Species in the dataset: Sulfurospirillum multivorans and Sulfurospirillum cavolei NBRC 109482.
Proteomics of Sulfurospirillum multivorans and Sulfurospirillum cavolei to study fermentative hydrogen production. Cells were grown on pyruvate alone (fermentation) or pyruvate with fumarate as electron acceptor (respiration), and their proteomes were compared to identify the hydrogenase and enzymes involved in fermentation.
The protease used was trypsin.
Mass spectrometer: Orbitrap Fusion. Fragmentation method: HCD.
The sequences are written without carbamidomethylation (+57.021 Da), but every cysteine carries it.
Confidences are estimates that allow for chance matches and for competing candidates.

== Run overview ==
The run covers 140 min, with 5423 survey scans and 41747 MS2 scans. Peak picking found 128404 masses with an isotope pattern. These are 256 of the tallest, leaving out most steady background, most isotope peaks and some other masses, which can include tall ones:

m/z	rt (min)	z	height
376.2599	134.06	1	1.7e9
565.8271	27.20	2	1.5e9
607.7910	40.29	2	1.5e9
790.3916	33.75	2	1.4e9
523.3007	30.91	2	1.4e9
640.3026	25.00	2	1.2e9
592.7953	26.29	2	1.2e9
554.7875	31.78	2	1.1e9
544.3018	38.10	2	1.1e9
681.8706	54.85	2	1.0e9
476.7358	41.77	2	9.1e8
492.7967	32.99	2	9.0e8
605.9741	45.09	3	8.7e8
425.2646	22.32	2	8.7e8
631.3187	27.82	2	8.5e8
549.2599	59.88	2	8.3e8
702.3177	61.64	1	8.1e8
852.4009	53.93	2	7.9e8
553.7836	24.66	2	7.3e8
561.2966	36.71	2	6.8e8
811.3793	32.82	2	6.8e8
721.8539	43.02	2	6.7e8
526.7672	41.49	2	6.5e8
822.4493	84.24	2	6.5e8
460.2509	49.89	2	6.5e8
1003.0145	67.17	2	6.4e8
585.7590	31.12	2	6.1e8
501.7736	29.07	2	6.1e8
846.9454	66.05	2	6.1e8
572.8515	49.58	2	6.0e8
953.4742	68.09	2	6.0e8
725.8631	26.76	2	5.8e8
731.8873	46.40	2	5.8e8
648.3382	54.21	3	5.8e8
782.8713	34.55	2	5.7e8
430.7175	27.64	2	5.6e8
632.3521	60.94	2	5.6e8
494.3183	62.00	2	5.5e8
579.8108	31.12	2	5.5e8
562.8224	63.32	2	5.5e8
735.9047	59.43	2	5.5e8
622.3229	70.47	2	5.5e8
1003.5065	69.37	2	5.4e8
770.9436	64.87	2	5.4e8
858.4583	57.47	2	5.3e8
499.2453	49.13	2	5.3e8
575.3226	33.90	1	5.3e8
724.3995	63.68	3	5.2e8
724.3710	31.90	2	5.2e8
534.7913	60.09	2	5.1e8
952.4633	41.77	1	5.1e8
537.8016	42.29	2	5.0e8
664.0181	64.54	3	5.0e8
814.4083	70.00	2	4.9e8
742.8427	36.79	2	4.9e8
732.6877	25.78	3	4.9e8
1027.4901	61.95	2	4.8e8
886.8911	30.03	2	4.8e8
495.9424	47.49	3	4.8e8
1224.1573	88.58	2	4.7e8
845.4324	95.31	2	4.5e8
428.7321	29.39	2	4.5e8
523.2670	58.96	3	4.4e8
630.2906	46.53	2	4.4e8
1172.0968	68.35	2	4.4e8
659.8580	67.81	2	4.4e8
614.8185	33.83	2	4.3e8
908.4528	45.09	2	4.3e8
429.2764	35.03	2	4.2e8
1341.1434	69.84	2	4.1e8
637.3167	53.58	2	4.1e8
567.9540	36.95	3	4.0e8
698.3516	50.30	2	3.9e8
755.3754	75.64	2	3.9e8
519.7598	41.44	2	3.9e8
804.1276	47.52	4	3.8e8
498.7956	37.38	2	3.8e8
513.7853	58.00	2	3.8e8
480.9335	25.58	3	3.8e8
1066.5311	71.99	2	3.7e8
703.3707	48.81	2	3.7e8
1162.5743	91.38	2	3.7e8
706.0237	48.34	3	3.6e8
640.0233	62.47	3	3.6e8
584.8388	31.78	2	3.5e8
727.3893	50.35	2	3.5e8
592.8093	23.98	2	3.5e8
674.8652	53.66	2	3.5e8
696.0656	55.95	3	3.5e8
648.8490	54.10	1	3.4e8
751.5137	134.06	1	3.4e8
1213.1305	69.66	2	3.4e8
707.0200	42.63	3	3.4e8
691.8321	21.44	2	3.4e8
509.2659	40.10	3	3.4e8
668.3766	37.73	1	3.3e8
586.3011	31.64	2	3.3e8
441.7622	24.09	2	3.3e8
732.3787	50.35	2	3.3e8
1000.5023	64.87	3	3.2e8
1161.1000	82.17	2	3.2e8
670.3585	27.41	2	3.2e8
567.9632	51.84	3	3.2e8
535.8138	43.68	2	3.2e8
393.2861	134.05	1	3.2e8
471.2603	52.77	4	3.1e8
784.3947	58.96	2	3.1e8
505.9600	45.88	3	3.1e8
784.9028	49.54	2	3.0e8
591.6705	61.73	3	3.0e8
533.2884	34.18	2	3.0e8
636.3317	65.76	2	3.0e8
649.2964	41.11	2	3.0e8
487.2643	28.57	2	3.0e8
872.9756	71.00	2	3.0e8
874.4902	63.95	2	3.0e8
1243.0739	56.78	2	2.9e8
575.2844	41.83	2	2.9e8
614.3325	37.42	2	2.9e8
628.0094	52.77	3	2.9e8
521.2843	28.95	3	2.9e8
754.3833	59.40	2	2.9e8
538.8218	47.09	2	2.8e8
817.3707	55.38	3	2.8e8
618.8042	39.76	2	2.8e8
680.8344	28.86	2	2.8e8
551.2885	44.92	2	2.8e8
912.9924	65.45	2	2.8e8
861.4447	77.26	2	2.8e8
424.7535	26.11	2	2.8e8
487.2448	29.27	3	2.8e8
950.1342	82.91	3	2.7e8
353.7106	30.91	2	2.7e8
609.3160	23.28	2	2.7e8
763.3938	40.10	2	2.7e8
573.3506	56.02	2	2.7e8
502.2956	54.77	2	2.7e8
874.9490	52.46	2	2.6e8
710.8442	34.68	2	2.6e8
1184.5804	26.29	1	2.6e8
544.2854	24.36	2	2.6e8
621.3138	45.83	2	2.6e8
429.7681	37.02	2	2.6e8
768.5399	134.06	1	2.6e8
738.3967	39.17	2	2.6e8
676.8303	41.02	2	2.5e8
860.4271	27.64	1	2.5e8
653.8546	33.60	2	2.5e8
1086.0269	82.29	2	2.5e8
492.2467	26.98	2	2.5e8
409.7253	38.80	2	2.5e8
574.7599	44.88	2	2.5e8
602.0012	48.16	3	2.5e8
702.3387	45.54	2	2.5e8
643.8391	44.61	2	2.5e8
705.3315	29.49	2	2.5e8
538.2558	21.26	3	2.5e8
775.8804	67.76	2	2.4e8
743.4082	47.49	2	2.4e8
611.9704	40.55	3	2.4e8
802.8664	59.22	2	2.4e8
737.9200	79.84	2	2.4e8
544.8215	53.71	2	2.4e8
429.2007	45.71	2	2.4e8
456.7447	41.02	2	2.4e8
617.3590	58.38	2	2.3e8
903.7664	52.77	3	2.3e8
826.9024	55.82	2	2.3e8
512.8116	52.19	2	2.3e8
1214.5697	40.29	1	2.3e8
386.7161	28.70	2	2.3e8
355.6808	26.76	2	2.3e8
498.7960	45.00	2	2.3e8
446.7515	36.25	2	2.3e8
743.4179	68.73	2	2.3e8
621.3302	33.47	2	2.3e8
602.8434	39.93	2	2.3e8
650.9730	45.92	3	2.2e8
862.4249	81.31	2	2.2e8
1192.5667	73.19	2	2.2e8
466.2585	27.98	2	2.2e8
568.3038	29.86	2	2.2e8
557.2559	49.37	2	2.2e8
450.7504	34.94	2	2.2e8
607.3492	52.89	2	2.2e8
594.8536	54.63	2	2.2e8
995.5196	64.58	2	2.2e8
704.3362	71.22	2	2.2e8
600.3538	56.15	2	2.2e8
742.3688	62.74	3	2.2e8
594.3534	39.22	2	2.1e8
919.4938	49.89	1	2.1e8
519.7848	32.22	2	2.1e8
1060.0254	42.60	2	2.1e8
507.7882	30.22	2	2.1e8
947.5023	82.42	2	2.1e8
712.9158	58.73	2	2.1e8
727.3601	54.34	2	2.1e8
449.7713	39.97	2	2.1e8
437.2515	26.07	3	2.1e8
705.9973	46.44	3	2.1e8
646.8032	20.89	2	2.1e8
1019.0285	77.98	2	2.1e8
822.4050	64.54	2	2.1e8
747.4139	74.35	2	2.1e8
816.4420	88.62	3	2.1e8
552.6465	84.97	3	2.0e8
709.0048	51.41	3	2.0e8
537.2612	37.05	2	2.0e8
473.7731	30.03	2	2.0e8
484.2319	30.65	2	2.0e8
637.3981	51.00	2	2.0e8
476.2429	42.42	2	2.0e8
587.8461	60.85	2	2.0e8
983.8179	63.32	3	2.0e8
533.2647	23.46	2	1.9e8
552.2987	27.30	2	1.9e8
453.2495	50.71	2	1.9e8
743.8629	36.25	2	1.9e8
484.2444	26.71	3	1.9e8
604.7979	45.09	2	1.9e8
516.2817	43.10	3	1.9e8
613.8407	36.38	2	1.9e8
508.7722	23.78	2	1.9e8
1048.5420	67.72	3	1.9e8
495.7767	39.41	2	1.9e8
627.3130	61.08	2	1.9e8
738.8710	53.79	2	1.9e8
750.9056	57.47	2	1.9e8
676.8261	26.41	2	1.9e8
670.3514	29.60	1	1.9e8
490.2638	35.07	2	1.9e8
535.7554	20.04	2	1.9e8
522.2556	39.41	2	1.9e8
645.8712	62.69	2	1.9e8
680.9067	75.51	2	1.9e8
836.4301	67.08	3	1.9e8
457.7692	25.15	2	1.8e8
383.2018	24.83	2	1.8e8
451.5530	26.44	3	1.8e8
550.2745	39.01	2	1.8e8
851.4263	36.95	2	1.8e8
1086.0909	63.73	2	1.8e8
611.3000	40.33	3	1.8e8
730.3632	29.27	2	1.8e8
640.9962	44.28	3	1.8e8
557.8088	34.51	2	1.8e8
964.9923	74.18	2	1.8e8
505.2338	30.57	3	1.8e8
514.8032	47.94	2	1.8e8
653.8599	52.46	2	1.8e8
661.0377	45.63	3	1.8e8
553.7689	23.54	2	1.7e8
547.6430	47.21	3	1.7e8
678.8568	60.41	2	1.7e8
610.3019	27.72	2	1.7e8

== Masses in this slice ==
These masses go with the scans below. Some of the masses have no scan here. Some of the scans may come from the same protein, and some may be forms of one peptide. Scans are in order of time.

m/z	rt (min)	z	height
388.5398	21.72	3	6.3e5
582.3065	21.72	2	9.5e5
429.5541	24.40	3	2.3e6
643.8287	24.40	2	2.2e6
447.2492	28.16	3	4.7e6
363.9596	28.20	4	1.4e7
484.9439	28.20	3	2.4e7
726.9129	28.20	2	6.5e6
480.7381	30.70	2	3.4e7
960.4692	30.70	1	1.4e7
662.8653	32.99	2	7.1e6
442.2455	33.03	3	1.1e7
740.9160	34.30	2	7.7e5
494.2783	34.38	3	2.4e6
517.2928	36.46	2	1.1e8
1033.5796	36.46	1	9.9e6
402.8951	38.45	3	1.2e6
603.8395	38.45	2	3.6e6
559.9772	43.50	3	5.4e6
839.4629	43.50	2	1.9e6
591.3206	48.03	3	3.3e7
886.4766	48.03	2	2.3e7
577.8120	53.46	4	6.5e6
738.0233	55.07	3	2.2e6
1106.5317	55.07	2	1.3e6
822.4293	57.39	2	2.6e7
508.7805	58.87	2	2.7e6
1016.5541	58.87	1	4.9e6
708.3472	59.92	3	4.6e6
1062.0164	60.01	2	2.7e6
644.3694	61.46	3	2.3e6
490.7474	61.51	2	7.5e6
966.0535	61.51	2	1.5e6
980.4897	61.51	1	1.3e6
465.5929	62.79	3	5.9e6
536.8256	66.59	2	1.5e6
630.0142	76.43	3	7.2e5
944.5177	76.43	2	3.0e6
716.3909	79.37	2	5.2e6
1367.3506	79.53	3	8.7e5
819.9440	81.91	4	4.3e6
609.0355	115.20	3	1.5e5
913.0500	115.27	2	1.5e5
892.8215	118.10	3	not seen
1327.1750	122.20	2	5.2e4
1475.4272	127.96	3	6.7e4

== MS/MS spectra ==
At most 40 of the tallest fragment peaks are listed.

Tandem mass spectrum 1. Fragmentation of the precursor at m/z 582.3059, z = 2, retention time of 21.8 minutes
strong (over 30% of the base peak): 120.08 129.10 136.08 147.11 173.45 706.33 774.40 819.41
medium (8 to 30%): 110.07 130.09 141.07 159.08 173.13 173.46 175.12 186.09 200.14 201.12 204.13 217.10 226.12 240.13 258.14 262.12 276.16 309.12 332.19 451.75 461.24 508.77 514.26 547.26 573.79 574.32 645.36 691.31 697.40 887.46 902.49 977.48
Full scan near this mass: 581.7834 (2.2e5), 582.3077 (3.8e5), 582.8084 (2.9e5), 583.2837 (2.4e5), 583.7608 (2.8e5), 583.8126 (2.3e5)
Explained peaks:
y1 +K: 147.11
y2 +G: 204.13
y3 +Q: 332.19
y4 +E: 461.24
y5 +L: 574.32
y6 +A: 645.36
y7 +E: 774.40
y8 +K: 902.49
y8++: 451.75
y9++ +N: 508.77
b2 +FN: 262.12
y1-H2O: 129.10
y1-NH3: 130.09
p-NH3++: 573.79
imm F: 120.08
Ranking:
1. FNKEALEQGK, 99%
Source protein: Amidohydrolase (SMUL_2977, A0AA86DZC7)

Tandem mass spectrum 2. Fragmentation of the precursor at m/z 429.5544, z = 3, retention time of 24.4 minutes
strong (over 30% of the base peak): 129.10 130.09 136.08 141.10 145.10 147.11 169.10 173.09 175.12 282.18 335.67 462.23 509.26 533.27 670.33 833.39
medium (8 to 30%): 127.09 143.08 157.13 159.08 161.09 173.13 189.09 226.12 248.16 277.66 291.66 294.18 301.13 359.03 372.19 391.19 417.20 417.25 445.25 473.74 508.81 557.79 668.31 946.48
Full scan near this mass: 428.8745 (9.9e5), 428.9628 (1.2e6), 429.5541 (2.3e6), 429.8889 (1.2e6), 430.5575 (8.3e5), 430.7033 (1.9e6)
Explained peaks:
y1 +R: 175.12
y3 +SE: 391.19
y4 +A: 462.23
y5 +A: 533.27
y6 +H: 670.33
y6++: 335.67
y7 +Y: 833.39
y7++: 417.20
y8 +L: 946.48
y8++: 473.74
y9++ +A: 509.26
y10++ +P: 557.79
y10+++: 372.19
b2 +AT: 173.09
a2: 145.10
int PA-CO: 141.10
int AA: 143.08
int AS: 159.08
int PA: 169.10
int PAL: 282.18
int YH: 301.13
int PALY: 445.25
imm Y: 136.08
Ranking:
1. ATPALYHAASER, 99%
Source protein: Amidohydrolase (SMUL_2977, A0AA86DZC7)

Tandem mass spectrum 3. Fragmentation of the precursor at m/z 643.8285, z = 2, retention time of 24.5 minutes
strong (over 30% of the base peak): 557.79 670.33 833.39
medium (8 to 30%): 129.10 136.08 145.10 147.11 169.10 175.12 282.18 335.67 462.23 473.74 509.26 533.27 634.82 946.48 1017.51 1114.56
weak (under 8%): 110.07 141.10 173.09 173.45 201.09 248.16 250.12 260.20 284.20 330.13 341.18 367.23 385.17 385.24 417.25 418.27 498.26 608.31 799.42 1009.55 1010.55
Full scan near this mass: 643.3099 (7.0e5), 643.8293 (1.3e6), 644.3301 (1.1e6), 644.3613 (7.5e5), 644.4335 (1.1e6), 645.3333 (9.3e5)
Same neutral mass as scan 2, at another charge and at about the same time. Shared peaks include scan 2's y5, y6, y6++, y7, y8, y8++, y9++ and y10++.
Explained peaks:
y1 +R: 175.12
y4 +ASE: 462.23
y5 +A: 533.27
y6 +H: 670.33
y6++: 335.67
y7 +Y: 833.39
y8 +L: 946.48
y8++: 473.74
y9 +A: 1017.51
y9++: 509.26
y10 +P: 1114.56
y10++: 557.79
y11++ +T: 608.31
b2 +AT: 173.09
b4 +PA: 341.18
a2: 145.10
p-H2O++: 634.82
int PA-CO: 141.10
int PA: 169.10
int PAL: 282.18
imm H: 110.07
imm Y: 136.08
Ranking:
1. ATPALYHAASER, 99%
Source protein: Amidohydrolase (SMUL_2977, A0AA86DZC7)

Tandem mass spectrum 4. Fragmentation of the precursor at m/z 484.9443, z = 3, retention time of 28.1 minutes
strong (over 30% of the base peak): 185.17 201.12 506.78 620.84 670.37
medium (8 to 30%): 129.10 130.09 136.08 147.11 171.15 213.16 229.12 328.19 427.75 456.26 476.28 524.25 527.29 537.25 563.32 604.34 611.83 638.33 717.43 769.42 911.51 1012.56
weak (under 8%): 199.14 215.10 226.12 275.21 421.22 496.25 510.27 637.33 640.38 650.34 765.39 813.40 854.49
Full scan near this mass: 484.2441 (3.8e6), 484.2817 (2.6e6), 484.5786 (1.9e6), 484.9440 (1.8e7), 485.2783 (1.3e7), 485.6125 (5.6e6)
Explained peaks:
y1 +K: 147.11
y2 +K: 275.21
y4 +SN: 476.28
y5 +Q: 604.34
y6 +L: 717.43
y7 +H: 854.49
y7++: 427.75
y8 +G: 911.51
y8++: 456.26
y9 +T: 1012.56
y9++: 506.78
y10++ +L: 563.32
y11++ +D: 620.84
y12++ +V: 670.37
b2 +IV: 213.16
b3 +D: 328.19
y1-H2O: 129.10
y1-NH3: 130.09
y11-H2O++: 611.83
a2: 185.17
int DL-CO: 201.12
int VD: 215.10
int DL: 229.12
Ranking:
1. IVDLTGHLQSNKK, 99%
Source protein: Small ribosomal subunit protein uS15 (rpsO, A0AA86AMM0)
Likely co-fragmented peptide: HTLSAQYISSTDK/3 at m/z 484.24, with b5 510.27, y5 537.25, b6 638.33, y6 650.34, y7 813.40

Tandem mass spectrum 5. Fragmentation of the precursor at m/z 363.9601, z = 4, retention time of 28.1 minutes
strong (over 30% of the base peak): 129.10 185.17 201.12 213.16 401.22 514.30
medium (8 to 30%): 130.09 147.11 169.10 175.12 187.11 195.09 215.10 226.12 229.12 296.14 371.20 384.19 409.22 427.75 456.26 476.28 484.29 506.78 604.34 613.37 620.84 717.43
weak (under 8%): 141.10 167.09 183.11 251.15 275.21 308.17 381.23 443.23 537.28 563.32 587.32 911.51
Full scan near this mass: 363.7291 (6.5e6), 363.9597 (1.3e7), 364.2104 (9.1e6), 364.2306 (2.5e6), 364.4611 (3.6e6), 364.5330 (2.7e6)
Same neutral mass as scan 4, at another charge and at about the same time. The peaks in common include scan 4's y5, y6, y7++, y8, y8++, y9++, y10++ and y11++.
Explained peaks:
y1 +K: 147.11
y2 +K: 275.21
y4 +SN: 476.28
y5 +Q: 604.34
y6 +L: 717.43
y7++ +H: 427.75
y8 +G: 911.51
y8++: 456.26
y9++ +T: 506.78
y10++ +L: 563.32
y11++ +D: 620.84
b2 +IV: 213.16
y1-H2O: 129.10
y1-NH3: 130.09
y5-NH3: 587.32
a2: 185.17
int TGH: 296.14
int GHL: 308.17
int LTGH: 409.22
int LQSN: 443.23
Ranking:
1. IVDLTGHLQSNKK, 99%
Source protein: Small ribosomal subunit protein uS15 (rpsO, A0AA86AMM0)

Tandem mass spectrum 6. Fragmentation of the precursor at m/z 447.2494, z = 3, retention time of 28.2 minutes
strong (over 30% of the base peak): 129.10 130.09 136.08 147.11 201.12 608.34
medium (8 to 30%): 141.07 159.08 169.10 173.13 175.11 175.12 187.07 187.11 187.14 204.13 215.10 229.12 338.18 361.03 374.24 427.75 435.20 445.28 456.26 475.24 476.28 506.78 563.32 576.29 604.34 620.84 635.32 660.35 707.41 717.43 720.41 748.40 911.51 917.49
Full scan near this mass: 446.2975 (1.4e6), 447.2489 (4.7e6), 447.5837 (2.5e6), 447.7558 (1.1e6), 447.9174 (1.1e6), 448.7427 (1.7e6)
Relative to scan 4, this peptide measures about 113.08 Da lighter. Shared peaks include that scan's y5, y6, y7++, y8, y8++, y9++, y10++ and y11++. Moved by the same mass: that scan's b3 to 215.10 (b2 here).
Explained peaks:
y1 +K: 147.11
y4 +SNK: 476.28
y5 +Q: 604.34
y6 +L: 717.43
y7++ +H: 427.75
y8 +G: 911.51
y8++: 456.26
y9++ +T: 506.78
y10++ +L: 563.32
y11++ +D: 620.84
b2 +VD: 215.10
y1-H2O: 129.10
y1-NH3: 130.09
a2: 187.11
Ranking:
1. VDLTGHLQSNKK, 99%
Source protein: Small ribosomal subunit protein uS15 (rpsO, A0AA86AMM0)

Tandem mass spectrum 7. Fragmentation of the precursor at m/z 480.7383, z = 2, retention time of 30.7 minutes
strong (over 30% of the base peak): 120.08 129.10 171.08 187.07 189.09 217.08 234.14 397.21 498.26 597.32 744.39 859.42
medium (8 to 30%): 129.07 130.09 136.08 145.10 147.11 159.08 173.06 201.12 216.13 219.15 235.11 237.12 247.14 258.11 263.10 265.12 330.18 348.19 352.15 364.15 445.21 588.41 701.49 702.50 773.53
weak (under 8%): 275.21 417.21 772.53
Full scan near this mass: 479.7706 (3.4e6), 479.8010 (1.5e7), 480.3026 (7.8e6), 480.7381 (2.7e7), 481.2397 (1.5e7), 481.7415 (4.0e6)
Explained peaks:
y1 +K: 147.11
y2 +S: 234.14
y3 +Y: 397.21
y4 +T: 498.26
y5 +V: 597.32
y6 +F: 744.39
y7 +D: 859.42
b2 +TD: 217.08
b3 +F: 364.15
y1-H2O: 129.10
y1-NH3: 130.09
y2-H2O: 216.13
b4-H2O: 445.21
a2: 189.09
int VT: 201.12
int FV-CO: 219.15
int DF-CO: 235.11
int TY-CO: 237.12
int FV: 247.14
int DF: 263.10
int TY: 265.12
int FVT-H2O: 330.18
int FVT: 348.19
int TYS: 352.15
imm F: 120.08
imm Y: 136.08
Ranking:
1. TDFVTYSK, 99%
Source protein: Small ribosomal subunit protein uS15 (rpsO, A0AA86AMM0)
Likely co-fragmented peptide: DAALSIIKK/2 at m/z 479.80, with b2 187.07, b3 258.11, y2 275.21, y5 588.41, y6 701.49, y7 772.53

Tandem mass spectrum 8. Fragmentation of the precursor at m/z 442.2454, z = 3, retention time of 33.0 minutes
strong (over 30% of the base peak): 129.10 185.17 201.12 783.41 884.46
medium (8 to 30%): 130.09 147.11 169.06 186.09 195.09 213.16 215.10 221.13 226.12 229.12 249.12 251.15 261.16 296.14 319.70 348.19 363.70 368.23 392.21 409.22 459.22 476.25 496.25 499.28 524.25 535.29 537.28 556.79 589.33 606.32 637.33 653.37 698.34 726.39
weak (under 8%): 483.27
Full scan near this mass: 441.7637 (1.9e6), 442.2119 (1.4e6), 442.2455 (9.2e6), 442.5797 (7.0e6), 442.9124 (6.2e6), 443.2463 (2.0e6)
Against scan 4, the neutral mass is about 128.10 Da lighter. The peaks in common include that scan's b2 and y1. Moved by the same mass, divided by the ion's charge: scan 4's y4 to 348.19 (y3 here), y5 to 476.25 (y4 here), y6 to 589.33 (y5 here), y7 to 726.39 (y6 here), y7++ to 363.70 (y6++ here).
Explained peaks:
y1 +K: 147.11
y2 +N: 261.16
y3 +S: 348.19
y4 +Q: 476.25
y5 +L: 589.33
y6 +H: 726.39
y6++: 363.70
y7 +G: 783.41
y7++: 392.21
y8 +T: 884.46
y9++ +L: 499.28
y10++ +D: 556.79
y11++ +V: 606.32
b2 +IV: 213.16
y1-H2O: 129.10
y1-NH3: 130.09
y4-NH3: 459.22
a2: 185.17
int GH: 195.09
int DL-CO: 201.12
int VD: 215.10
int DL: 229.12
int HL: 251.15
int TGH: 296.14
int LTGH: 409.22
Ranking:
1. IVDLTGHLQSNK, 99%
Source protein: Small ribosomal subunit protein uS15 (rpsO, A0AA86AMM0)

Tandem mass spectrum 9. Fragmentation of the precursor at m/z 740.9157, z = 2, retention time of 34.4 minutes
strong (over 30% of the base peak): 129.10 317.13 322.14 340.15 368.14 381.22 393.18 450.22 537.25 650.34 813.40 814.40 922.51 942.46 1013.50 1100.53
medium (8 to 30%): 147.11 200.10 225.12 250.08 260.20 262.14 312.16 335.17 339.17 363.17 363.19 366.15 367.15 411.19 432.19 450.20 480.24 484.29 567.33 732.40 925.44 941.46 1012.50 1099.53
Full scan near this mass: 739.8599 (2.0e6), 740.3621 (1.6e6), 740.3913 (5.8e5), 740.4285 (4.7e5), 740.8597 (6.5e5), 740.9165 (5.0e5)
Explained peaks:
y1 +K: 147.11
b4: 484.29
b10++: 567.33
y1-H2O: 129.10
p-NH3++: 732.40
Ranking:
1. RIVDLTGHLQSNK, 90%
Source protein: Small ribosomal subunit protein uS15 (rpsO, A0AA86AMM0)

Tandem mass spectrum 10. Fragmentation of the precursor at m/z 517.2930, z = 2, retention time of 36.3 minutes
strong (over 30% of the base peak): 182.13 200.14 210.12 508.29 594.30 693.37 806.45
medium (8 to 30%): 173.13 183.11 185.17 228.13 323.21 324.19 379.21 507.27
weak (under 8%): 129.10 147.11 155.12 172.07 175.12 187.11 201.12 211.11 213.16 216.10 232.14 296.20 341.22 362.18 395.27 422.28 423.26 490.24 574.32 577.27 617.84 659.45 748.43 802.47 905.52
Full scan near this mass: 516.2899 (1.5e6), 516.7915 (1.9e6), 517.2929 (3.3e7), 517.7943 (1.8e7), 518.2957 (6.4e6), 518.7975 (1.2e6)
Explained peaks:
y1 +R: 175.12
y2 +G: 232.14
y3 +F: 379.21
y4 +Q: 507.27
y5 +S: 594.30
y6 +V: 693.37
y7 +I: 806.45
y8 +V: 905.52
b2 +QV: 228.13
b3 +I: 341.22
y3-NH3: 362.18
y4-NH3: 490.24
y5-NH3: 577.27
b2-H2O: 210.12
b2-NH3: 211.11
b3-H2O: 323.21
b3-NH3: 324.19
b4-H2O: 422.28
b4-NH3: 423.26
a2: 200.14
p-H2O++: 508.29
int VI-CO: 185.17
int VS: 187.11
int VI: 213.16
int SQ: 216.10
Ranking:
1. QVIVSQFGR, 99%
Source protein: Small ribosomal subunit protein uS15 (rpsO, A0AA86AMM0)

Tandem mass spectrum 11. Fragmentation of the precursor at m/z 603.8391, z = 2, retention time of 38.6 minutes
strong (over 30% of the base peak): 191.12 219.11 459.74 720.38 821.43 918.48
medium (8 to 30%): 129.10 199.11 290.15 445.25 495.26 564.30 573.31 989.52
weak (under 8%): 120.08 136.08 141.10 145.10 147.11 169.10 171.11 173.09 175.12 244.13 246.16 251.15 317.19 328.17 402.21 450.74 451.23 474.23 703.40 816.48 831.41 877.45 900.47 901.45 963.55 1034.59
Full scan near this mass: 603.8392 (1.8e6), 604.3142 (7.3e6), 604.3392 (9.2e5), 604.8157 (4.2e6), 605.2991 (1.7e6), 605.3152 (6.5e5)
Explained peaks:
y1 +K: 147.11
y6: 703.40
y7 +L: 816.48
y8 +F: 963.55
y9 +A: 1034.59
b2 +TA: 173.09
b3 +A: 244.13
y1-H2O: 129.10
a2: 145.10
imm F: 120.08
Ranking:
1. TAAFLADELKK, 90%
Source protein: Amidohydrolase (SMUL_2977, A0AA86DZC7)
Likely co-fragmented peptide: AFAPTFQQAAR/2 at m/z 604.31, with y1 175.12, b2 219.11, y2 246.16, b3 290.15, y3 317.19, y4 445.25, y5 573.31, y6 720.38, y7 821.43, y8 918.48, y9 989.52

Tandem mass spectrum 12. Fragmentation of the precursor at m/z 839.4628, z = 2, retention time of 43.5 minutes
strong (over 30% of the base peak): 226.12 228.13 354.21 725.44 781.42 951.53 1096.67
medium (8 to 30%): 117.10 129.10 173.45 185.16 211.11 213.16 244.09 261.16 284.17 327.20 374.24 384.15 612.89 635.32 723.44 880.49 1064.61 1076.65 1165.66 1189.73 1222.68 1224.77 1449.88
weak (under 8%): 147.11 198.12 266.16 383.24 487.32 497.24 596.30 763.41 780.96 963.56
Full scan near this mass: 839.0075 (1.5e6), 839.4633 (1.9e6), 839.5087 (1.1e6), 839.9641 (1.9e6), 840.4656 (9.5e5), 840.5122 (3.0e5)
Explained peaks:
y1 +K: 147.11
y2 +H: 284.17
y3 +V: 383.24
y7: 781.42
y8 +V: 880.49
y9 +A: 951.53
y10 +I: 1064.61
y11 +T: 1165.66
y12 +G: 1222.68
b2 +VL: 213.16
b3 +N: 327.20
y1-H2O: 129.10
y2-H2O: 266.16
y7-H2O: 763.41
b6-H2O: 596.30
a2: 185.16
int PSDVVH: 635.32
Ranking:
1. VLNEGTIAVPSDVVHK, 99%
Source protein: Flagellar M-ring protein (fliF, A0AA86AL96)
Likely co-fragmented peptide: VQPQKPINATLLINK/2 at m/z 839.01, with b2 228.13, y2 261.16, y3 374.24, y4 487.32, y10 1096.67, y11 1224.77, y13 1449.88

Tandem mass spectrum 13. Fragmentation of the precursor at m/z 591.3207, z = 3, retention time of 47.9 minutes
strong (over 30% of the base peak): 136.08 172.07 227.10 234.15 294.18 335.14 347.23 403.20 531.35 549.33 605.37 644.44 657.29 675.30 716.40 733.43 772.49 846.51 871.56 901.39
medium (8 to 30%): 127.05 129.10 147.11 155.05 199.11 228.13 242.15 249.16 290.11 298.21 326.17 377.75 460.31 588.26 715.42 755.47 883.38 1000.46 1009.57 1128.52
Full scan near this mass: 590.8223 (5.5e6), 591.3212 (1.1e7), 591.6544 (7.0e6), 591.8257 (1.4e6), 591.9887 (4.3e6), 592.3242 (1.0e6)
Explained peaks:
y1 +K: 147.11
y2 +S: 234.15
y3 +L: 347.23
y4 +L: 460.31
y5 +A: 531.35
y6 +I: 644.44
y7 +Q: 772.49
y8 +V: 871.56
y10++ +PE: 549.33
b6: 588.26
b7 +S: 675.30
b9 +PE: 901.39
b10 +V: 1000.46
b11 +Q: 1128.52
y1-H2O: 129.10
y7-NH3: 755.47
y7-H2O++: 377.75
b7-H2O: 657.29
b9-H2O: 883.38
int PE-CO: 199.11
int PE: 227.10
int VQ: 228.13
int QI: 242.15
int IAL: 298.21
int PEV: 326.17
Ranking:
1. KEGDTGSPEVQIALLSK, 99%
Source protein: Small ribosomal subunit protein uS15 (rpsO, A0AA86AMM0)

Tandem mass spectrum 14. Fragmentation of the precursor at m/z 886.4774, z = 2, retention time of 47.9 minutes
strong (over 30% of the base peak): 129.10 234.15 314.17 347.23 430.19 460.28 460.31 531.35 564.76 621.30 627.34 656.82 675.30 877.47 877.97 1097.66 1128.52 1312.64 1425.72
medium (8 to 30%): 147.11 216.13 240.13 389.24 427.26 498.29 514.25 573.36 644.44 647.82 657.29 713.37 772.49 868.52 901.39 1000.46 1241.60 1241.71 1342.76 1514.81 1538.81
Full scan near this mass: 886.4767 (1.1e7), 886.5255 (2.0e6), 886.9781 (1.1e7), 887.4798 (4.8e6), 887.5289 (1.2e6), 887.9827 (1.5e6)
The same neutral mass as scan 13, in a different charge state and at about the same time. Recurring here: scan 13's b11, y1, y2, y3, y4, y5, y6 and y7.
Explained peaks:
y1 +K: 147.11
y2 +S: 234.15
y3 +L: 347.23
y4 +L: 460.31
y5 +A: 531.35
y6 +I: 644.44
y7 +Q: 772.49
y10 +PEV: 1097.66
y12 +GS: 1241.71
y13 +T: 1342.76
y15 +GD: 1514.81
b4: 430.19
b7 +TGS: 675.30
b9 +PE: 901.39
b10 +V: 1000.46
b11 +Q: 1128.52
b11++: 564.76
b12 +I: 1241.60
b12++: 621.30
b13 +A: 1312.64
b13++: 656.82
b14 +L: 1425.72
b14++: 713.37
b15 +L: 1538.81
y1-H2O: 129.10
y2-H2O: 216.13
b2-H2O: 240.13
b7-H2O: 657.29
b13-H2O++: 647.82
p-H2O++: 877.47
p-H2O++ 13C: 877.97
Ranking:
1. KEGDTGSPEVQIALLSK, 99%
Source protein: Small ribosomal subunit protein uS15 (rpsO, A0AA86AMM0)

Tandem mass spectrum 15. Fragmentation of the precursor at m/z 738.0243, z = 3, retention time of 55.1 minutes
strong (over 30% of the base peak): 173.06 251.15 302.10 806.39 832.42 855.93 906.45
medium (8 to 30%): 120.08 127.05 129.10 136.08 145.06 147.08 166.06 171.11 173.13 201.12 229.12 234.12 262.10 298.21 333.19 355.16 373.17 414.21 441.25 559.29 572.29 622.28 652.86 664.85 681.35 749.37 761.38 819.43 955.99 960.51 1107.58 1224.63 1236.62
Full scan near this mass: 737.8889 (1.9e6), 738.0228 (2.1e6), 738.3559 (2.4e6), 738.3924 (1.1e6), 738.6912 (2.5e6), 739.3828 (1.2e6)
Explained peaks:
y3 +GTR: 333.19
y6 +SSD: 622.28
y8 +PL: 832.42
y9 +K: 960.51
y10 +F: 1107.58
y11 +E: 1236.62
y13++ +NF: 749.37
y14++ +N: 806.39
y15++ +V: 855.93
y16++ +T: 906.45
y17++ +V: 955.99
b2 +GD: 173.06
b3 +E: 302.10
a2: 145.06
int VT-CO: 173.13
int VT: 201.12
int EV: 229.12
imm F: 120.08
Ranking:
1. GDEVTVNNFEFKPLSSDGTR, 99%
Source protein: Flagellar M-ring protein (fliF, A0AA86AL96)

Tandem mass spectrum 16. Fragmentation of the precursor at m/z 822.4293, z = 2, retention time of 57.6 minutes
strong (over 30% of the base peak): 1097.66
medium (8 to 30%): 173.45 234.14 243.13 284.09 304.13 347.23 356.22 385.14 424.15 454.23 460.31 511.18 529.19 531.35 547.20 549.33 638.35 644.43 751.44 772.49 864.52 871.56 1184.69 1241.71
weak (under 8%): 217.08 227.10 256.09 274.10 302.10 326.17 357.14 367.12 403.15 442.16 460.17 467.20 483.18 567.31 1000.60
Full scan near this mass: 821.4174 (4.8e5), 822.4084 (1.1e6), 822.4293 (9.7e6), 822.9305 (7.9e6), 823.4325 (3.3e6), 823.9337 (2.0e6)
Relative to scan 14, the neutral mass is about 128.10 Da lighter. Recurring here: scan 14's y2, y3, y4, y5, y6, y7, y10 and y12. Shifted by that mass: that scan's b4 to 302.10 (b3 here), b7 to 547.20 (b6 here).
Explained peaks:
y2 +SK: 234.14
y3 +L: 347.23
y4 +L: 460.31
y5 +A: 531.35
y6 +I: 644.43
y7 +Q: 772.49
y8 +V: 871.56
y9 +E: 1000.60
y10 +P: 1097.66
y10++: 549.33
y11 +S: 1184.69
y12 +G: 1241.71
b3 +EGD: 302.10
b4 +T: 403.15
b5 +G: 460.17
b6 +S: 547.20
b3-H2O: 284.09
b4-H2O: 385.14
b5-H2O: 442.16
b6-H2O: 529.19
a3: 274.10
int DT: 217.08
int PE: 227.10
int PEV: 326.17
int PEVQ: 454.23
int PEVQI: 567.31
int PEVQIA: 638.35
Ranking:
1. EGDTGSPEVQIALLSK, 99%
Source protein: Small ribosomal subunit protein uS15 (rpsO, A0AA86AMM0)

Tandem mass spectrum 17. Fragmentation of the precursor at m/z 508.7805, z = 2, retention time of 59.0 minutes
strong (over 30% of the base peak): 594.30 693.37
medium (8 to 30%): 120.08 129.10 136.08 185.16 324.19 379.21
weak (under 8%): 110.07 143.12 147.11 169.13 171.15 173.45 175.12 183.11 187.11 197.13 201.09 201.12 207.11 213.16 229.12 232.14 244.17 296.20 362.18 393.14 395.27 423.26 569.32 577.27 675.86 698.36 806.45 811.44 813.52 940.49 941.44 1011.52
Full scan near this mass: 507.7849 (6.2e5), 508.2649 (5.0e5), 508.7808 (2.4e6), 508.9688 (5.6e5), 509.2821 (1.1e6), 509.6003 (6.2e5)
Against scan 10, this peptide measures about 17.02 Da lighter. The peaks in common include that scan's y1, y2, y3, y5, y6 and y7. Shifted by that mass: scan 10's b3 to 324.19.
Explained peaks:
y1 +R: 175.12
y2 +G: 232.14
y3 +F: 379.21
y5 +SQ: 594.30
y6 +V: 693.37
y7 +I: 806.45
b3 +(pyro)-QVI: 324.19
b4 +V: 423.26
y3-NH3: 362.18
y5-NH3: 577.27
a2: 183.11
a3: 296.20
a4: 395.27
int VI-CO: 185.16
int VS: 187.11
int VI: 213.16
imm F: 120.08
Ranking:
1. (pyro)-QVIVSQFGR, 99%
Source protein: Small ribosomal subunit protein uS15 (rpsO, A0AA86AMM0)

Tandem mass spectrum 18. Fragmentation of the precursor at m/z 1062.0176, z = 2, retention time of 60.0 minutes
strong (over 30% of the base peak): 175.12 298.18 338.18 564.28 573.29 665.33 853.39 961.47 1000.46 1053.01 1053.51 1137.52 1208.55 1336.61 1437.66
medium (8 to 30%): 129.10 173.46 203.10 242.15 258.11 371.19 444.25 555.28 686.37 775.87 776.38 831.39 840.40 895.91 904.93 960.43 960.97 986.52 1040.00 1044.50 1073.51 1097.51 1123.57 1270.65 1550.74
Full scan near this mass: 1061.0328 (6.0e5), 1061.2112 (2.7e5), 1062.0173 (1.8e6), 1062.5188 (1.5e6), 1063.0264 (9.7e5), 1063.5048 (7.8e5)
Explained peaks:
y1 +R: 175.12
y2 +Y: 338.18
y4 +PE: 564.28
y5 +T: 665.33
y7 +GM: 853.39
y8 +F: 1000.46
y9 +H: 1137.52
y10 +A: 1208.55
y11 +Q: 1336.61
y12 +T: 1437.66
y13 +L: 1550.74
y13++: 775.87
y14++ +E: 840.40
y16++ +LQ: 960.97
b2 +TT: 203.10
b4 +LQ: 444.25
b5 +E: 573.29
b6 +L: 686.37
b9 +TQA: 986.52
b10 +H: 1123.57
b11 +F: 1270.65
y14-H2O++: 831.39
y15-NH3++: 895.91
b3-H2O: 298.18
b5-H2O: 555.28
p-H2O++: 1053.01
p-NH3++: 1053.51
int LQ: 242.15
int QE: 258.11
int LQE: 371.19
y13++ 13C: 776.38
y16++ 13C: 961.47
Ranking:
1. TTLQELTQAHFGMTPEYR, 99%
Source protein: Ribonuclease 3 (rnc, A0AA86AQN9)

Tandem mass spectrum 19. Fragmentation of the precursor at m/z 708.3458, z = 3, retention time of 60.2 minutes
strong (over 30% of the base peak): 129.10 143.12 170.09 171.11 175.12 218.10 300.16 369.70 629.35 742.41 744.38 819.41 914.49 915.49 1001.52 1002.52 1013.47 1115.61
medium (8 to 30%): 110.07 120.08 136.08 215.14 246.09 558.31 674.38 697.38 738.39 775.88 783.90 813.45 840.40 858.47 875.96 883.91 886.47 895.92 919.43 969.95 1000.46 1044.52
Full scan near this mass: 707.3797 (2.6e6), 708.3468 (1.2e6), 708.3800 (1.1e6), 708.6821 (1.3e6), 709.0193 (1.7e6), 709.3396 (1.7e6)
The same neutral mass as scan 18, in a different charge state and at about the same time. Shared peaks include that scan's y1, y8, y13++ and y14++.
Explained peaks:
y1 +R: 175.12
y8: 1000.46
y13++: 775.88
y14++ +E: 840.40
b8: 915.49
y15-NH3++: 895.92
imm H: 110.07
imm F: 120.08
imm Y: 136.08
Ranking:
1. TTLQELTQAHFGMTPEYR, 90%
Source protein: Ribonuclease 3 (rnc, A0AA86AQN9)

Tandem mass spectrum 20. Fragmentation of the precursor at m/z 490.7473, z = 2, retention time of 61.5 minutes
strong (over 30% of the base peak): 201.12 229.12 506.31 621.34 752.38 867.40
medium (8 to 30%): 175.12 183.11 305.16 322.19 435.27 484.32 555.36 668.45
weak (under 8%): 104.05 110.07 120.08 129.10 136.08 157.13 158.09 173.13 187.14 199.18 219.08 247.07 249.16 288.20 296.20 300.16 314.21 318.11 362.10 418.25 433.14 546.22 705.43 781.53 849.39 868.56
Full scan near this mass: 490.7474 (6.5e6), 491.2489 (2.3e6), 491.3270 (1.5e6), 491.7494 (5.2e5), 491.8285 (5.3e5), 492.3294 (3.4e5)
Explained peaks:
y1 +R: 175.12
y2 +F: 322.19
y3 +I: 435.27
y4 +A: 506.31
y5 +D: 621.34
y6 +M: 752.38
y7 +D: 867.40
b2 +ID: 229.12
b5 +MDA: 546.22
y1-NH3: 158.09
y2-NH3: 305.16
y3-NH3: 418.25
y7-H2O: 849.39
a2: 201.12
int DM-CO: 219.08
int DM: 247.07
int DAI: 300.16
int MDA: 318.11
int DMD: 362.10
int DMDA: 433.14
imm M: 104.05
imm F: 120.08
Ranking:
1. IDMDAIFR, 99%
Source protein: Ribonuclease 3 (rnc, A0AA86AQN9)
Likely co-fragmented peptide: LSILAPLVR/2 at m/z 491.33, with b3 314.21, y4 484.32, y5 555.36, y6 668.45, y7 781.53, y8 868.56

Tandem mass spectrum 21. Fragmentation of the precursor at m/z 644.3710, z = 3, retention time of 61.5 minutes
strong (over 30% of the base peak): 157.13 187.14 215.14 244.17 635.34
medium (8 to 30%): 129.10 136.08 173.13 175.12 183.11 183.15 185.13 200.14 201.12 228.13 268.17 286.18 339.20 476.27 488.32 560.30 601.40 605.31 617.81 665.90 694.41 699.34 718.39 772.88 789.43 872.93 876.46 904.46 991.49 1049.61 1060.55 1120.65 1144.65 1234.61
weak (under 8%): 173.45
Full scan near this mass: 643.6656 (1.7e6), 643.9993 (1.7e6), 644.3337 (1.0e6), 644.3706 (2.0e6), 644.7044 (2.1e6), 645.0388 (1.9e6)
Explained peaks:
y2 +PK: 244.17
y10: 1049.61
y11 +A: 1120.65
y13++ +PI: 665.90
y14++ +G: 694.41
b2 +TI: 215.14
y1-H2O: 129.10
a2: 187.14
int LGP: 268.17
int GPIA: 339.20
Ranking:
1. TIESLGPIANASVHIAIPK, 90%
Source protein: Flagellar M-ring protein (fliF, A0AA86AL96)
Likely co-fragmented peptide: AITVFYDKDCDLSIIR/3 at m/z 643.67, with y1 175.12, b2 185.13, b3 286.18, y4 488.32, y5 601.40, y7 876.46, y8 991.49, y10 1234.61

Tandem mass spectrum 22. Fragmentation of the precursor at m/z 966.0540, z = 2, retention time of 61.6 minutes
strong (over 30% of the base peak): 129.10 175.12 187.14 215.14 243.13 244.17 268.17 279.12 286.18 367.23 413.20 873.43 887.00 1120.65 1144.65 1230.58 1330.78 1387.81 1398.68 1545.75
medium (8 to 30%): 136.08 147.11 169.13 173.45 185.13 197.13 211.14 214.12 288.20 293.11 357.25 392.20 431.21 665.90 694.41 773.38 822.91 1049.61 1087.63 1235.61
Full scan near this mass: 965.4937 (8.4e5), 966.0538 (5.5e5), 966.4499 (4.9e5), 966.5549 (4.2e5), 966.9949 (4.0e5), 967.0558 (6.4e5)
The same neutral mass as scan 21, at another charge and at about the same time. The peaks in common include scan 21's b2, y2, y10, y11, y13++ and y14++.
Explained peaks:
y1 +K: 147.11
y2 +P: 244.17
y3 +I: 357.25
y10: 1049.61
y11 +A: 1120.65
y13 +PI: 1330.78
y13++: 665.90
y14 +G: 1387.81
y14++: 694.41
b2 +TI: 215.14
b4 +ES: 431.21
y1-H2O: 129.10
b2-H2O: 197.13
b4-H2O: 413.20
a2: 187.14
int IA: 185.13
int PI: 211.14
int IE: 243.13
int LGP: 268.17
Ranking:
1. TIESLGPIANASVHIAIPK, 99%
Source protein: Flagellar M-ring protein (fliF, A0AA86AL96)

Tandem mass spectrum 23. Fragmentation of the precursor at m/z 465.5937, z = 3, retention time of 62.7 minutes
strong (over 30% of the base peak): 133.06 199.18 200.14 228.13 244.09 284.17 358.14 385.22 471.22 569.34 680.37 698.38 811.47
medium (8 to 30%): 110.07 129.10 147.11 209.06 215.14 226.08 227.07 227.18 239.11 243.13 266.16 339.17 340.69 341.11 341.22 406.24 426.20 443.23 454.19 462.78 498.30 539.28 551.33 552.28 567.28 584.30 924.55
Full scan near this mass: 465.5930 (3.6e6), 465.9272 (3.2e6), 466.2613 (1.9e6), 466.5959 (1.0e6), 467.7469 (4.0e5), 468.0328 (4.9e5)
Explained peaks:
y1 +K: 147.11
y2 +H: 284.17
y3 +T: 385.22
y4 +L: 498.30
y5 +A: 569.34
y6 +E: 698.38
y7 +I: 811.47
y7++: 406.24
y8 +I: 924.55
y8++: 462.78
b2 +DQ: 244.09
b3 +N: 358.14
b4 +L: 471.22
b5 +I: 584.30
y1-H2O: 129.10
y2-H2O: 266.16
y5-H2O: 551.33
y6-H2O++: 340.69
b2-H2O: 226.08
b2-NH3: 227.07
b3-NH3: 341.11
b4-NH3: 454.19
b5-NH3: 567.28
a4: 443.23
int LI-CO: 199.18
int NL-CO: 200.14
int LT: 215.14
int LI: 227.18
int NL: 228.13
int TH: 239.11
int IE: 243.13
int NLI: 341.22
imm H: 110.07
Ranking:
1. DQNLIIEALTHK, 99%
Source protein: Ribonuclease 3 (rnc, A0AA86AQN9)

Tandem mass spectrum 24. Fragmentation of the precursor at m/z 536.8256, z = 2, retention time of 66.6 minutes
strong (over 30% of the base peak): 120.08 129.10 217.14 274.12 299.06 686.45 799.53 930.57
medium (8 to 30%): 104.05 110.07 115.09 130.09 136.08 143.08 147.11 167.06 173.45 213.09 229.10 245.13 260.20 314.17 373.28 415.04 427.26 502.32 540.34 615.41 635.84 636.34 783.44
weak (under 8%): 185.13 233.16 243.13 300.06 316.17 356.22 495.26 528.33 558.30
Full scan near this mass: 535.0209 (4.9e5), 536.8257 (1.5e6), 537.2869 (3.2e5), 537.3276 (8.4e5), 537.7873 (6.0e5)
Explained peaks:
y1 +K: 147.11
y2 +L: 260.20
y3 +I: 373.28
y4 +E: 502.32
y5 +L: 615.41
y6 +A: 686.45
y7 +L: 799.53
y8 +M: 930.57
b2 +AA: 143.08
b3 +M: 274.12
y1-H2O: 129.10
y1-NH3: 130.09
a2: 115.09
int LA: 185.13
int ML-CO: 217.14
int LE: 243.13
int ML: 245.13
int ALE: 314.17
int AML: 316.17
int LEI: 356.22
int LALE: 427.26
imm M: 104.05
Ranking:
1. AAMLALEILK, 99%
Source protein: Ribonuclease 3 (rnc, A0AA86AQN9)

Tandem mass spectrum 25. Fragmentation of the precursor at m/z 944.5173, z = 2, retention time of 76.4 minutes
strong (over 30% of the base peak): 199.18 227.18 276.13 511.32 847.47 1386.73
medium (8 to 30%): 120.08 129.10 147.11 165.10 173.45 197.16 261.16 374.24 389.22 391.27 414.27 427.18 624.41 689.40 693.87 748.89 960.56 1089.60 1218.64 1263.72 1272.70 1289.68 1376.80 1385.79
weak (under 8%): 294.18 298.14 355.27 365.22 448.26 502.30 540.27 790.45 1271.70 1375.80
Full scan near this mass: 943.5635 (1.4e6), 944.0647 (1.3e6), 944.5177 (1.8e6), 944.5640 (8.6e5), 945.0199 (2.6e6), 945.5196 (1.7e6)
Explained peaks:
y1 +K: 147.11
y4 +AMV: 448.26
y7 +GAL: 689.40
y8 +T: 790.45
y9 +G: 847.47
y10 +I: 960.56
y11 +E: 1089.60
y12 +E: 1218.64
y13 +A: 1289.68
y14 +P: 1386.73
y14++: 693.87
b2 +II: 227.18
b3 +F: 374.24
b4 +Q: 502.30
y1-H2O: 129.10
y15-H2O++: 748.89
a2: 199.18
int IF: 261.16
int FQ: 276.13
int PAE: 298.14
int IFQ: 389.22
int PAEE: 427.18
int PAEEI: 540.27
imm F: 120.08
Ranking:
1. IIFQPAEEIGTGALAMVK, 99%
Source protein: Amidohydrolase (SMUL_2977, A0AA86DZC7)
Likely co-fragmented peptide: KIIFLSADAFGVLPPVAK/2 at m/z 943.56, with b3 355.27, y4 414.27, y5 511.32, y6 624.41, y13 1271.70, b13 1375.80

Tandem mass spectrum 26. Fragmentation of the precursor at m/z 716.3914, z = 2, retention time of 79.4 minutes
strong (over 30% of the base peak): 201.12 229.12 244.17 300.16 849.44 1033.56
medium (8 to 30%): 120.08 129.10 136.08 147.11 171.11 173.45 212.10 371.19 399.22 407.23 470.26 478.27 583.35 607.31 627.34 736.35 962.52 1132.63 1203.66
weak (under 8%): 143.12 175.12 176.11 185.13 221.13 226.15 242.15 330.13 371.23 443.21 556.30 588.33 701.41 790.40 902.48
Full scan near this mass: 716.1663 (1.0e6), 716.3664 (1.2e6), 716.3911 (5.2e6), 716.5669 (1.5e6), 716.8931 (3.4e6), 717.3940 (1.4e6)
Explained peaks:
y1 +K: 147.11
y2 +P: 244.17
y3 +Y: 407.23
y4 +A: 478.27
y5 +E: 607.31
y6 +E: 736.35
y7 +L: 849.44
y8 +L: 962.52
y9 +A: 1033.56
y10 +V: 1132.63
y11 +A: 1203.66
b2 +DL: 229.12
b3 +A: 300.16
b4 +V: 399.22
b5 +A: 470.26
b6 +L: 583.35
y1-H2O: 129.10
y2-H2O: 226.15
a2: 201.12
a4: 371.23
int AV-CO: 143.12
int AV: 171.11
int LA: 185.13
int AVA: 242.15
int EEA: 330.13
int LEEA: 443.21
imm Y: 136.08
Ranking:
1. DLAVALLEEAYPK, 99%
Source protein: Ribonuclease 3 (rnc, A0AA86AQN9)

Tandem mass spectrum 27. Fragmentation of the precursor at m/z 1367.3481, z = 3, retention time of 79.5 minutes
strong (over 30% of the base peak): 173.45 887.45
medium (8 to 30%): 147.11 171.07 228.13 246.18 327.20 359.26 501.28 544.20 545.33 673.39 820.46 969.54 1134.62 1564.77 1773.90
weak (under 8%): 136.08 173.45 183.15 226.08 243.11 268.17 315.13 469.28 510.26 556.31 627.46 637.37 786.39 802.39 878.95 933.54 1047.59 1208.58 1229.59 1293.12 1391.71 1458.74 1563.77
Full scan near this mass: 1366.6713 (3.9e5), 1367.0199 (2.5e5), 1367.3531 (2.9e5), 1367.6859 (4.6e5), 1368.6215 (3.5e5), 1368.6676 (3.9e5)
Explained peaks:
y1 +K: 147.11
y2 +V: 246.18
y3 +L: 359.26
y5 +GE: 545.33
y6 +Q: 673.39
y7 +F: 820.46
y8 +I: 933.54
y9 +N: 1047.59
y10 +S: 1134.62
y12 +EQ: 1391.71
y14 +GD: 1563.77
y16 +PL: 1773.90
y16++: 887.45
y22++: 1208.58
b2 +NL: 228.13
b3 +V: 327.20
b5 +AA: 469.28
b6 +S: 556.31
b10: 969.54
y24-NH3++: 1293.12
b7-H2O: 637.37
int NQ: 243.11
int PLG: 268.17
int NAE: 315.13
y14 13C: 1564.77
Ranking:
1. NLVAASVSNLNAENVSVVNQDGEPLGDEQSNIFQGELVK selected as M+2, 65%
2. NLVAASVSNLNAEN(deam)VSVVNQDGEPLGDEQSNIFQGELVK selected as M+1, 10%
3. NLVAASVSNLN(deam)AENVSVVNQDGEPLGDEQSNIFQGELVK selected as M+1, 5%
The extra dalton could be deamidation or an isotope peak.
Source protein: Flagellar M-ring protein (fliF, A0AA86AL96)

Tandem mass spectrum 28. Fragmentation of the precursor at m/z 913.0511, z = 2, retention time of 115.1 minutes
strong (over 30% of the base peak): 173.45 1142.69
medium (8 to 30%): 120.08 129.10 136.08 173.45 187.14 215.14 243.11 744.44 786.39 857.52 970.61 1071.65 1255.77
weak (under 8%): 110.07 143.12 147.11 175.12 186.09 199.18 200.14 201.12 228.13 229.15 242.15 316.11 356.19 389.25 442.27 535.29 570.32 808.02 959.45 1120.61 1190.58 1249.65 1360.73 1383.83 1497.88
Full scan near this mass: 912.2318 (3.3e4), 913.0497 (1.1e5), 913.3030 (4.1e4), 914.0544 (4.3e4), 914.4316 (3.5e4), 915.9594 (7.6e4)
Explained peaks:
y1 +R: 175.12
y3 +TL: 389.25
y6 +QNL: 744.44
y7 +I: 857.52
y8 +L: 970.61
y9 +T: 1071.65
y10 +A: 1142.69
y11 +I: 1255.77
y12 +Q: 1383.83
y13 +N: 1497.88
b2 +TL: 215.14
b4 +LN: 442.27
b5 +Q: 570.32
a2: 187.14
int LN-CO: 200.14
int LN: 228.13
int QI: 242.15
int NQ: 243.11
int LNQ: 356.19
Ranking:
1. TLLNQIATLIQNLTLR, 99%
Source protein: Flagellar M-ring protein (fliF, A0AA86AL96)

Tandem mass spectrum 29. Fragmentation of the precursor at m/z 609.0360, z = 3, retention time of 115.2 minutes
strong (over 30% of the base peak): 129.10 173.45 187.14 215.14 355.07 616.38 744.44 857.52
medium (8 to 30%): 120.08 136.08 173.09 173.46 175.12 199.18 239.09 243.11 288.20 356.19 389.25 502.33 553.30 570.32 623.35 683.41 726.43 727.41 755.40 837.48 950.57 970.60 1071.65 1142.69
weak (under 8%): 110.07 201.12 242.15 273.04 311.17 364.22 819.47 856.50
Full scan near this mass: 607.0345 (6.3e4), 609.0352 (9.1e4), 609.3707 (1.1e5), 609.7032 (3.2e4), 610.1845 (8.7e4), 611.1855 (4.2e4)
The same neutral mass as scan 28, at another charge and at about the same time. The peaks in common include that scan's b5, y1, y3, y6, y7, y8, y9 and y10.
Explained peaks:
y1 +R: 175.12
y2 +L: 288.20
y3 +T: 389.25
y4 +L: 502.33
y5 +N: 616.38
y6 +Q: 744.44
y7 +I: 857.52
y8 +L: 970.60
y9 +T: 1071.65
y10 +A: 1142.69
b2 +TL: 215.14
b5 +LNQ: 570.32
b6 +I: 683.41
y6-H2O: 726.43
y6-NH3: 727.41
b5-NH3: 553.30
b8-H2O: 837.48
b9-H2O: 950.57
a2: 187.14
int AT: 173.09
int QI: 242.15
int NQ: 243.11
int LNQ: 356.19
Ranking:
1. TLLNQIATLIQNLTLR, 99%
Source protein: Flagellar M-ring protein (fliF, A0AA86AL96)

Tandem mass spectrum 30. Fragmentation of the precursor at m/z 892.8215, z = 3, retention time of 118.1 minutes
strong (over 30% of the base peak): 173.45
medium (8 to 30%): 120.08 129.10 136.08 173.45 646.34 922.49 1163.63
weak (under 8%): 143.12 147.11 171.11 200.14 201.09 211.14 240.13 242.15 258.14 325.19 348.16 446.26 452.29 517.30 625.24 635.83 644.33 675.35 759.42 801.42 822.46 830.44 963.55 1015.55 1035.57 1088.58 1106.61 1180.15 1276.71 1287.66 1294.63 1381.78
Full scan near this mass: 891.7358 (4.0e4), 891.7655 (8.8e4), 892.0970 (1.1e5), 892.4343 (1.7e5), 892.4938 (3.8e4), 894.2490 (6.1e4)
Explained peaks:
y1 +K: 147.11
y4 +GLE: 446.26
y5 +A: 517.30
y6 +E: 646.34
y7 +L: 759.42
y8 +Y: 922.49
y9 +L: 1035.57
y10 +A: 1106.61
y11 +G: 1163.63
y12 +I: 1276.71
b2 +EK: 258.14
b12: 1287.66
b12++: 644.33
y1-H2O: 129.10
b2-H2O: 240.13
int IGA: 242.15
int AFE: 348.16
imm F: 120.08
imm Y: 136.08
Ranking:
1. EKPSLLSNAFEAIIGALYLEAGLEK, 99%
Source protein: Ribonuclease 3 (rnc, A0AA86AQN9)

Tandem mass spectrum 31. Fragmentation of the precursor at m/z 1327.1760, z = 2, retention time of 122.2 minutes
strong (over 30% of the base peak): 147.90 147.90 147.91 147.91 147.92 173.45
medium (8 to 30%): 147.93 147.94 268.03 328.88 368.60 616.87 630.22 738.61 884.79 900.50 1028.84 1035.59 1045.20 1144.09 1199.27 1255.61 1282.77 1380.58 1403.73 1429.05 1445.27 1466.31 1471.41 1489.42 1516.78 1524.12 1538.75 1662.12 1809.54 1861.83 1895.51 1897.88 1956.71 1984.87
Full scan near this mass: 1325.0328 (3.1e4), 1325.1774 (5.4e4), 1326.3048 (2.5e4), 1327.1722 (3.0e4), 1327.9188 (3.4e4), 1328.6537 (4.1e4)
Explained peaks: none made
Ranking: no reliable match

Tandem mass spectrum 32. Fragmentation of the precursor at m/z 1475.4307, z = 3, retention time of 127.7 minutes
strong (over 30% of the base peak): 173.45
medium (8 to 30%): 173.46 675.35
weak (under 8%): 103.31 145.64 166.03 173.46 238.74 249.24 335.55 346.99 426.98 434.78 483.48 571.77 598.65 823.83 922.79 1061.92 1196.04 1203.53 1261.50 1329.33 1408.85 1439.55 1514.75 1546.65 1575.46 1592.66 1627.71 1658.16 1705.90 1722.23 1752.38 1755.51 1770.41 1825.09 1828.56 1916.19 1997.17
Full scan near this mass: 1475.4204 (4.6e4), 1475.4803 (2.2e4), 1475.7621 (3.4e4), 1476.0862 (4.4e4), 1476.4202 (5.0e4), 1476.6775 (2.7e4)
Explained peaks: none made
Ranking: unknown

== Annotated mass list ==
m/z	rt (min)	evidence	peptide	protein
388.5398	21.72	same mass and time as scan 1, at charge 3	FNKEALEQGK	Amidohydrolase (A0AA86DZC7)
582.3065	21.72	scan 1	FNKEALEQGK	Amidohydrolase (A0AA86DZC7)
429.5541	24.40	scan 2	ATPALYHAASER	Amidohydrolase (A0AA86DZC7)
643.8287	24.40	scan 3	ATPALYHAASER	Amidohydrolase (A0AA86DZC7)
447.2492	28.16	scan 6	VDLTGHLQSNKK	rpsO
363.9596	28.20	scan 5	IVDLTGHLQSNKK	rpsO
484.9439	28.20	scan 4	IVDLTGHLQSNKK	rpsO
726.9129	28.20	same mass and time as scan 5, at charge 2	IVDLTGHLQSNKK	rpsO
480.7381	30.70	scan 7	TDFVTYSK	rpsO
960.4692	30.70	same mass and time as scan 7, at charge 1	TDFVTYSK	rpsO
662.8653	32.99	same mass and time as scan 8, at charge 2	IVDLTGHLQSNK	rpsO
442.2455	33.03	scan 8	IVDLTGHLQSNK	rpsO
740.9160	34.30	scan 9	RIVDLTGHLQSNK	rpsO
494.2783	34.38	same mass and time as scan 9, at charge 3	RIVDLTGHLQSNK	rpsO
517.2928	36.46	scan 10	QVIVSQFGR	rpsO
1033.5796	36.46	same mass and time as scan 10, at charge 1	QVIVSQFGR	rpsO
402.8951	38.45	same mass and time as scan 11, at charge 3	TAAFLADELKK	Amidohydrolase (A0AA86DZC7)
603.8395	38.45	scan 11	TAAFLADELKK	Amidohydrolase (A0AA86DZC7)
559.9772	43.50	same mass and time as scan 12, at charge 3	VLNEGTIAVPSDVVHK	fliF
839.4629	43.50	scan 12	VLNEGTIAVPSDVVHK	fliF
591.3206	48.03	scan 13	KEGDTGSPEVQIALLSK	rpsO
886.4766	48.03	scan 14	KEGDTGSPEVQIALLSK	rpsO
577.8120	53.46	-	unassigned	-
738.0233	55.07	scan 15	GDEVTVNNFEFKPLSSDGTR	fliF
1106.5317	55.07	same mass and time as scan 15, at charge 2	GDEVTVNNFEFKPLSSDGTR	fliF
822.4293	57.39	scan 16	EGDTGSPEVQIALLSK	rpsO
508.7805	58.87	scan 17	(pyro)-QVIVSQFGR	rpsO
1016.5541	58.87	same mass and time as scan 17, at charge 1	(pyro)-QVIVSQFGR	rpsO
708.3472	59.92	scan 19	TTLQELTQAHFGMTPEYR	rnc
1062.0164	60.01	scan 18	TTLQELTQAHFGMTPEYR	rnc
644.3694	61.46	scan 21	TIESLGPIANASVHIAIPK	fliF
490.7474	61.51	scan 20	IDMDAIFR	rnc
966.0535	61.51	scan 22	TIESLGPIANASVHIAIPK	fliF
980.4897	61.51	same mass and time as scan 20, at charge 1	IDMDAIFR	rnc
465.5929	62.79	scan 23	DQNLIIEALTHK	rnc
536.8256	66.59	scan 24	AAMLALEILK	rnc
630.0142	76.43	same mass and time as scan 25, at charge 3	IIFQPAEEIGTGALAMVK	Amidohydrolase (A0AA86DZC7)
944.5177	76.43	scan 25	IIFQPAEEIGTGALAMVK	Amidohydrolase (A0AA86DZC7)
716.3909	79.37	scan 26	DLAVALLEEAYPK	rnc
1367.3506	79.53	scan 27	NLVAASVSNLNAENVSVVNQDGEPLGDEQSNIFQGELVK selected as M+2 (uncertain)	fliF
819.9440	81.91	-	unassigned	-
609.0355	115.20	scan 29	TLLNQIATLIQNLTLR	fliF
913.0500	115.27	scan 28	TLLNQIATLIQNLTLR	fliF
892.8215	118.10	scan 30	EKPSLLSNAFEAIIGALYLEAGLEK	rnc
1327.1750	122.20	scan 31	unassigned	-
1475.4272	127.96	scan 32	unassigned	-

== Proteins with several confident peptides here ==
- Scans 1, 2, 3, 11 and 25: 4 peptides of Amidohydrolase (SMUL_2977, A0AA86DZC7). These scans cover residues 24-34, 114-131, 157-168 and 346-355 of its 368 residues.
- Scans 4, 5, 6, 7, 8, 9, 10, 13, 14, 16 and 17: 8 peptides of Small ribosomal subunit protein uS15 (rpsO, A0AA86AMM0). These scans cover residues 9-48 and 73-80 of its 92 residues.
- Scans 12, 15, 21, 22, 27, 28 and 29: 5 peptides of Flagellar M-ring protein (fliF, A0AA86AL96). These scans cover residues 5-20, 81-96, 144-162, 197-235 and 415-434 of its 576 residues.
- Scans 18, 19, 20, 23, 24, 26 and 30: 6 peptides of Ribonuclease 3 (rnc, A0AA86AQN9). These scans cover residues 18-29, 107-131, 134-154, 158-175 and 214-223 of its 227 residues.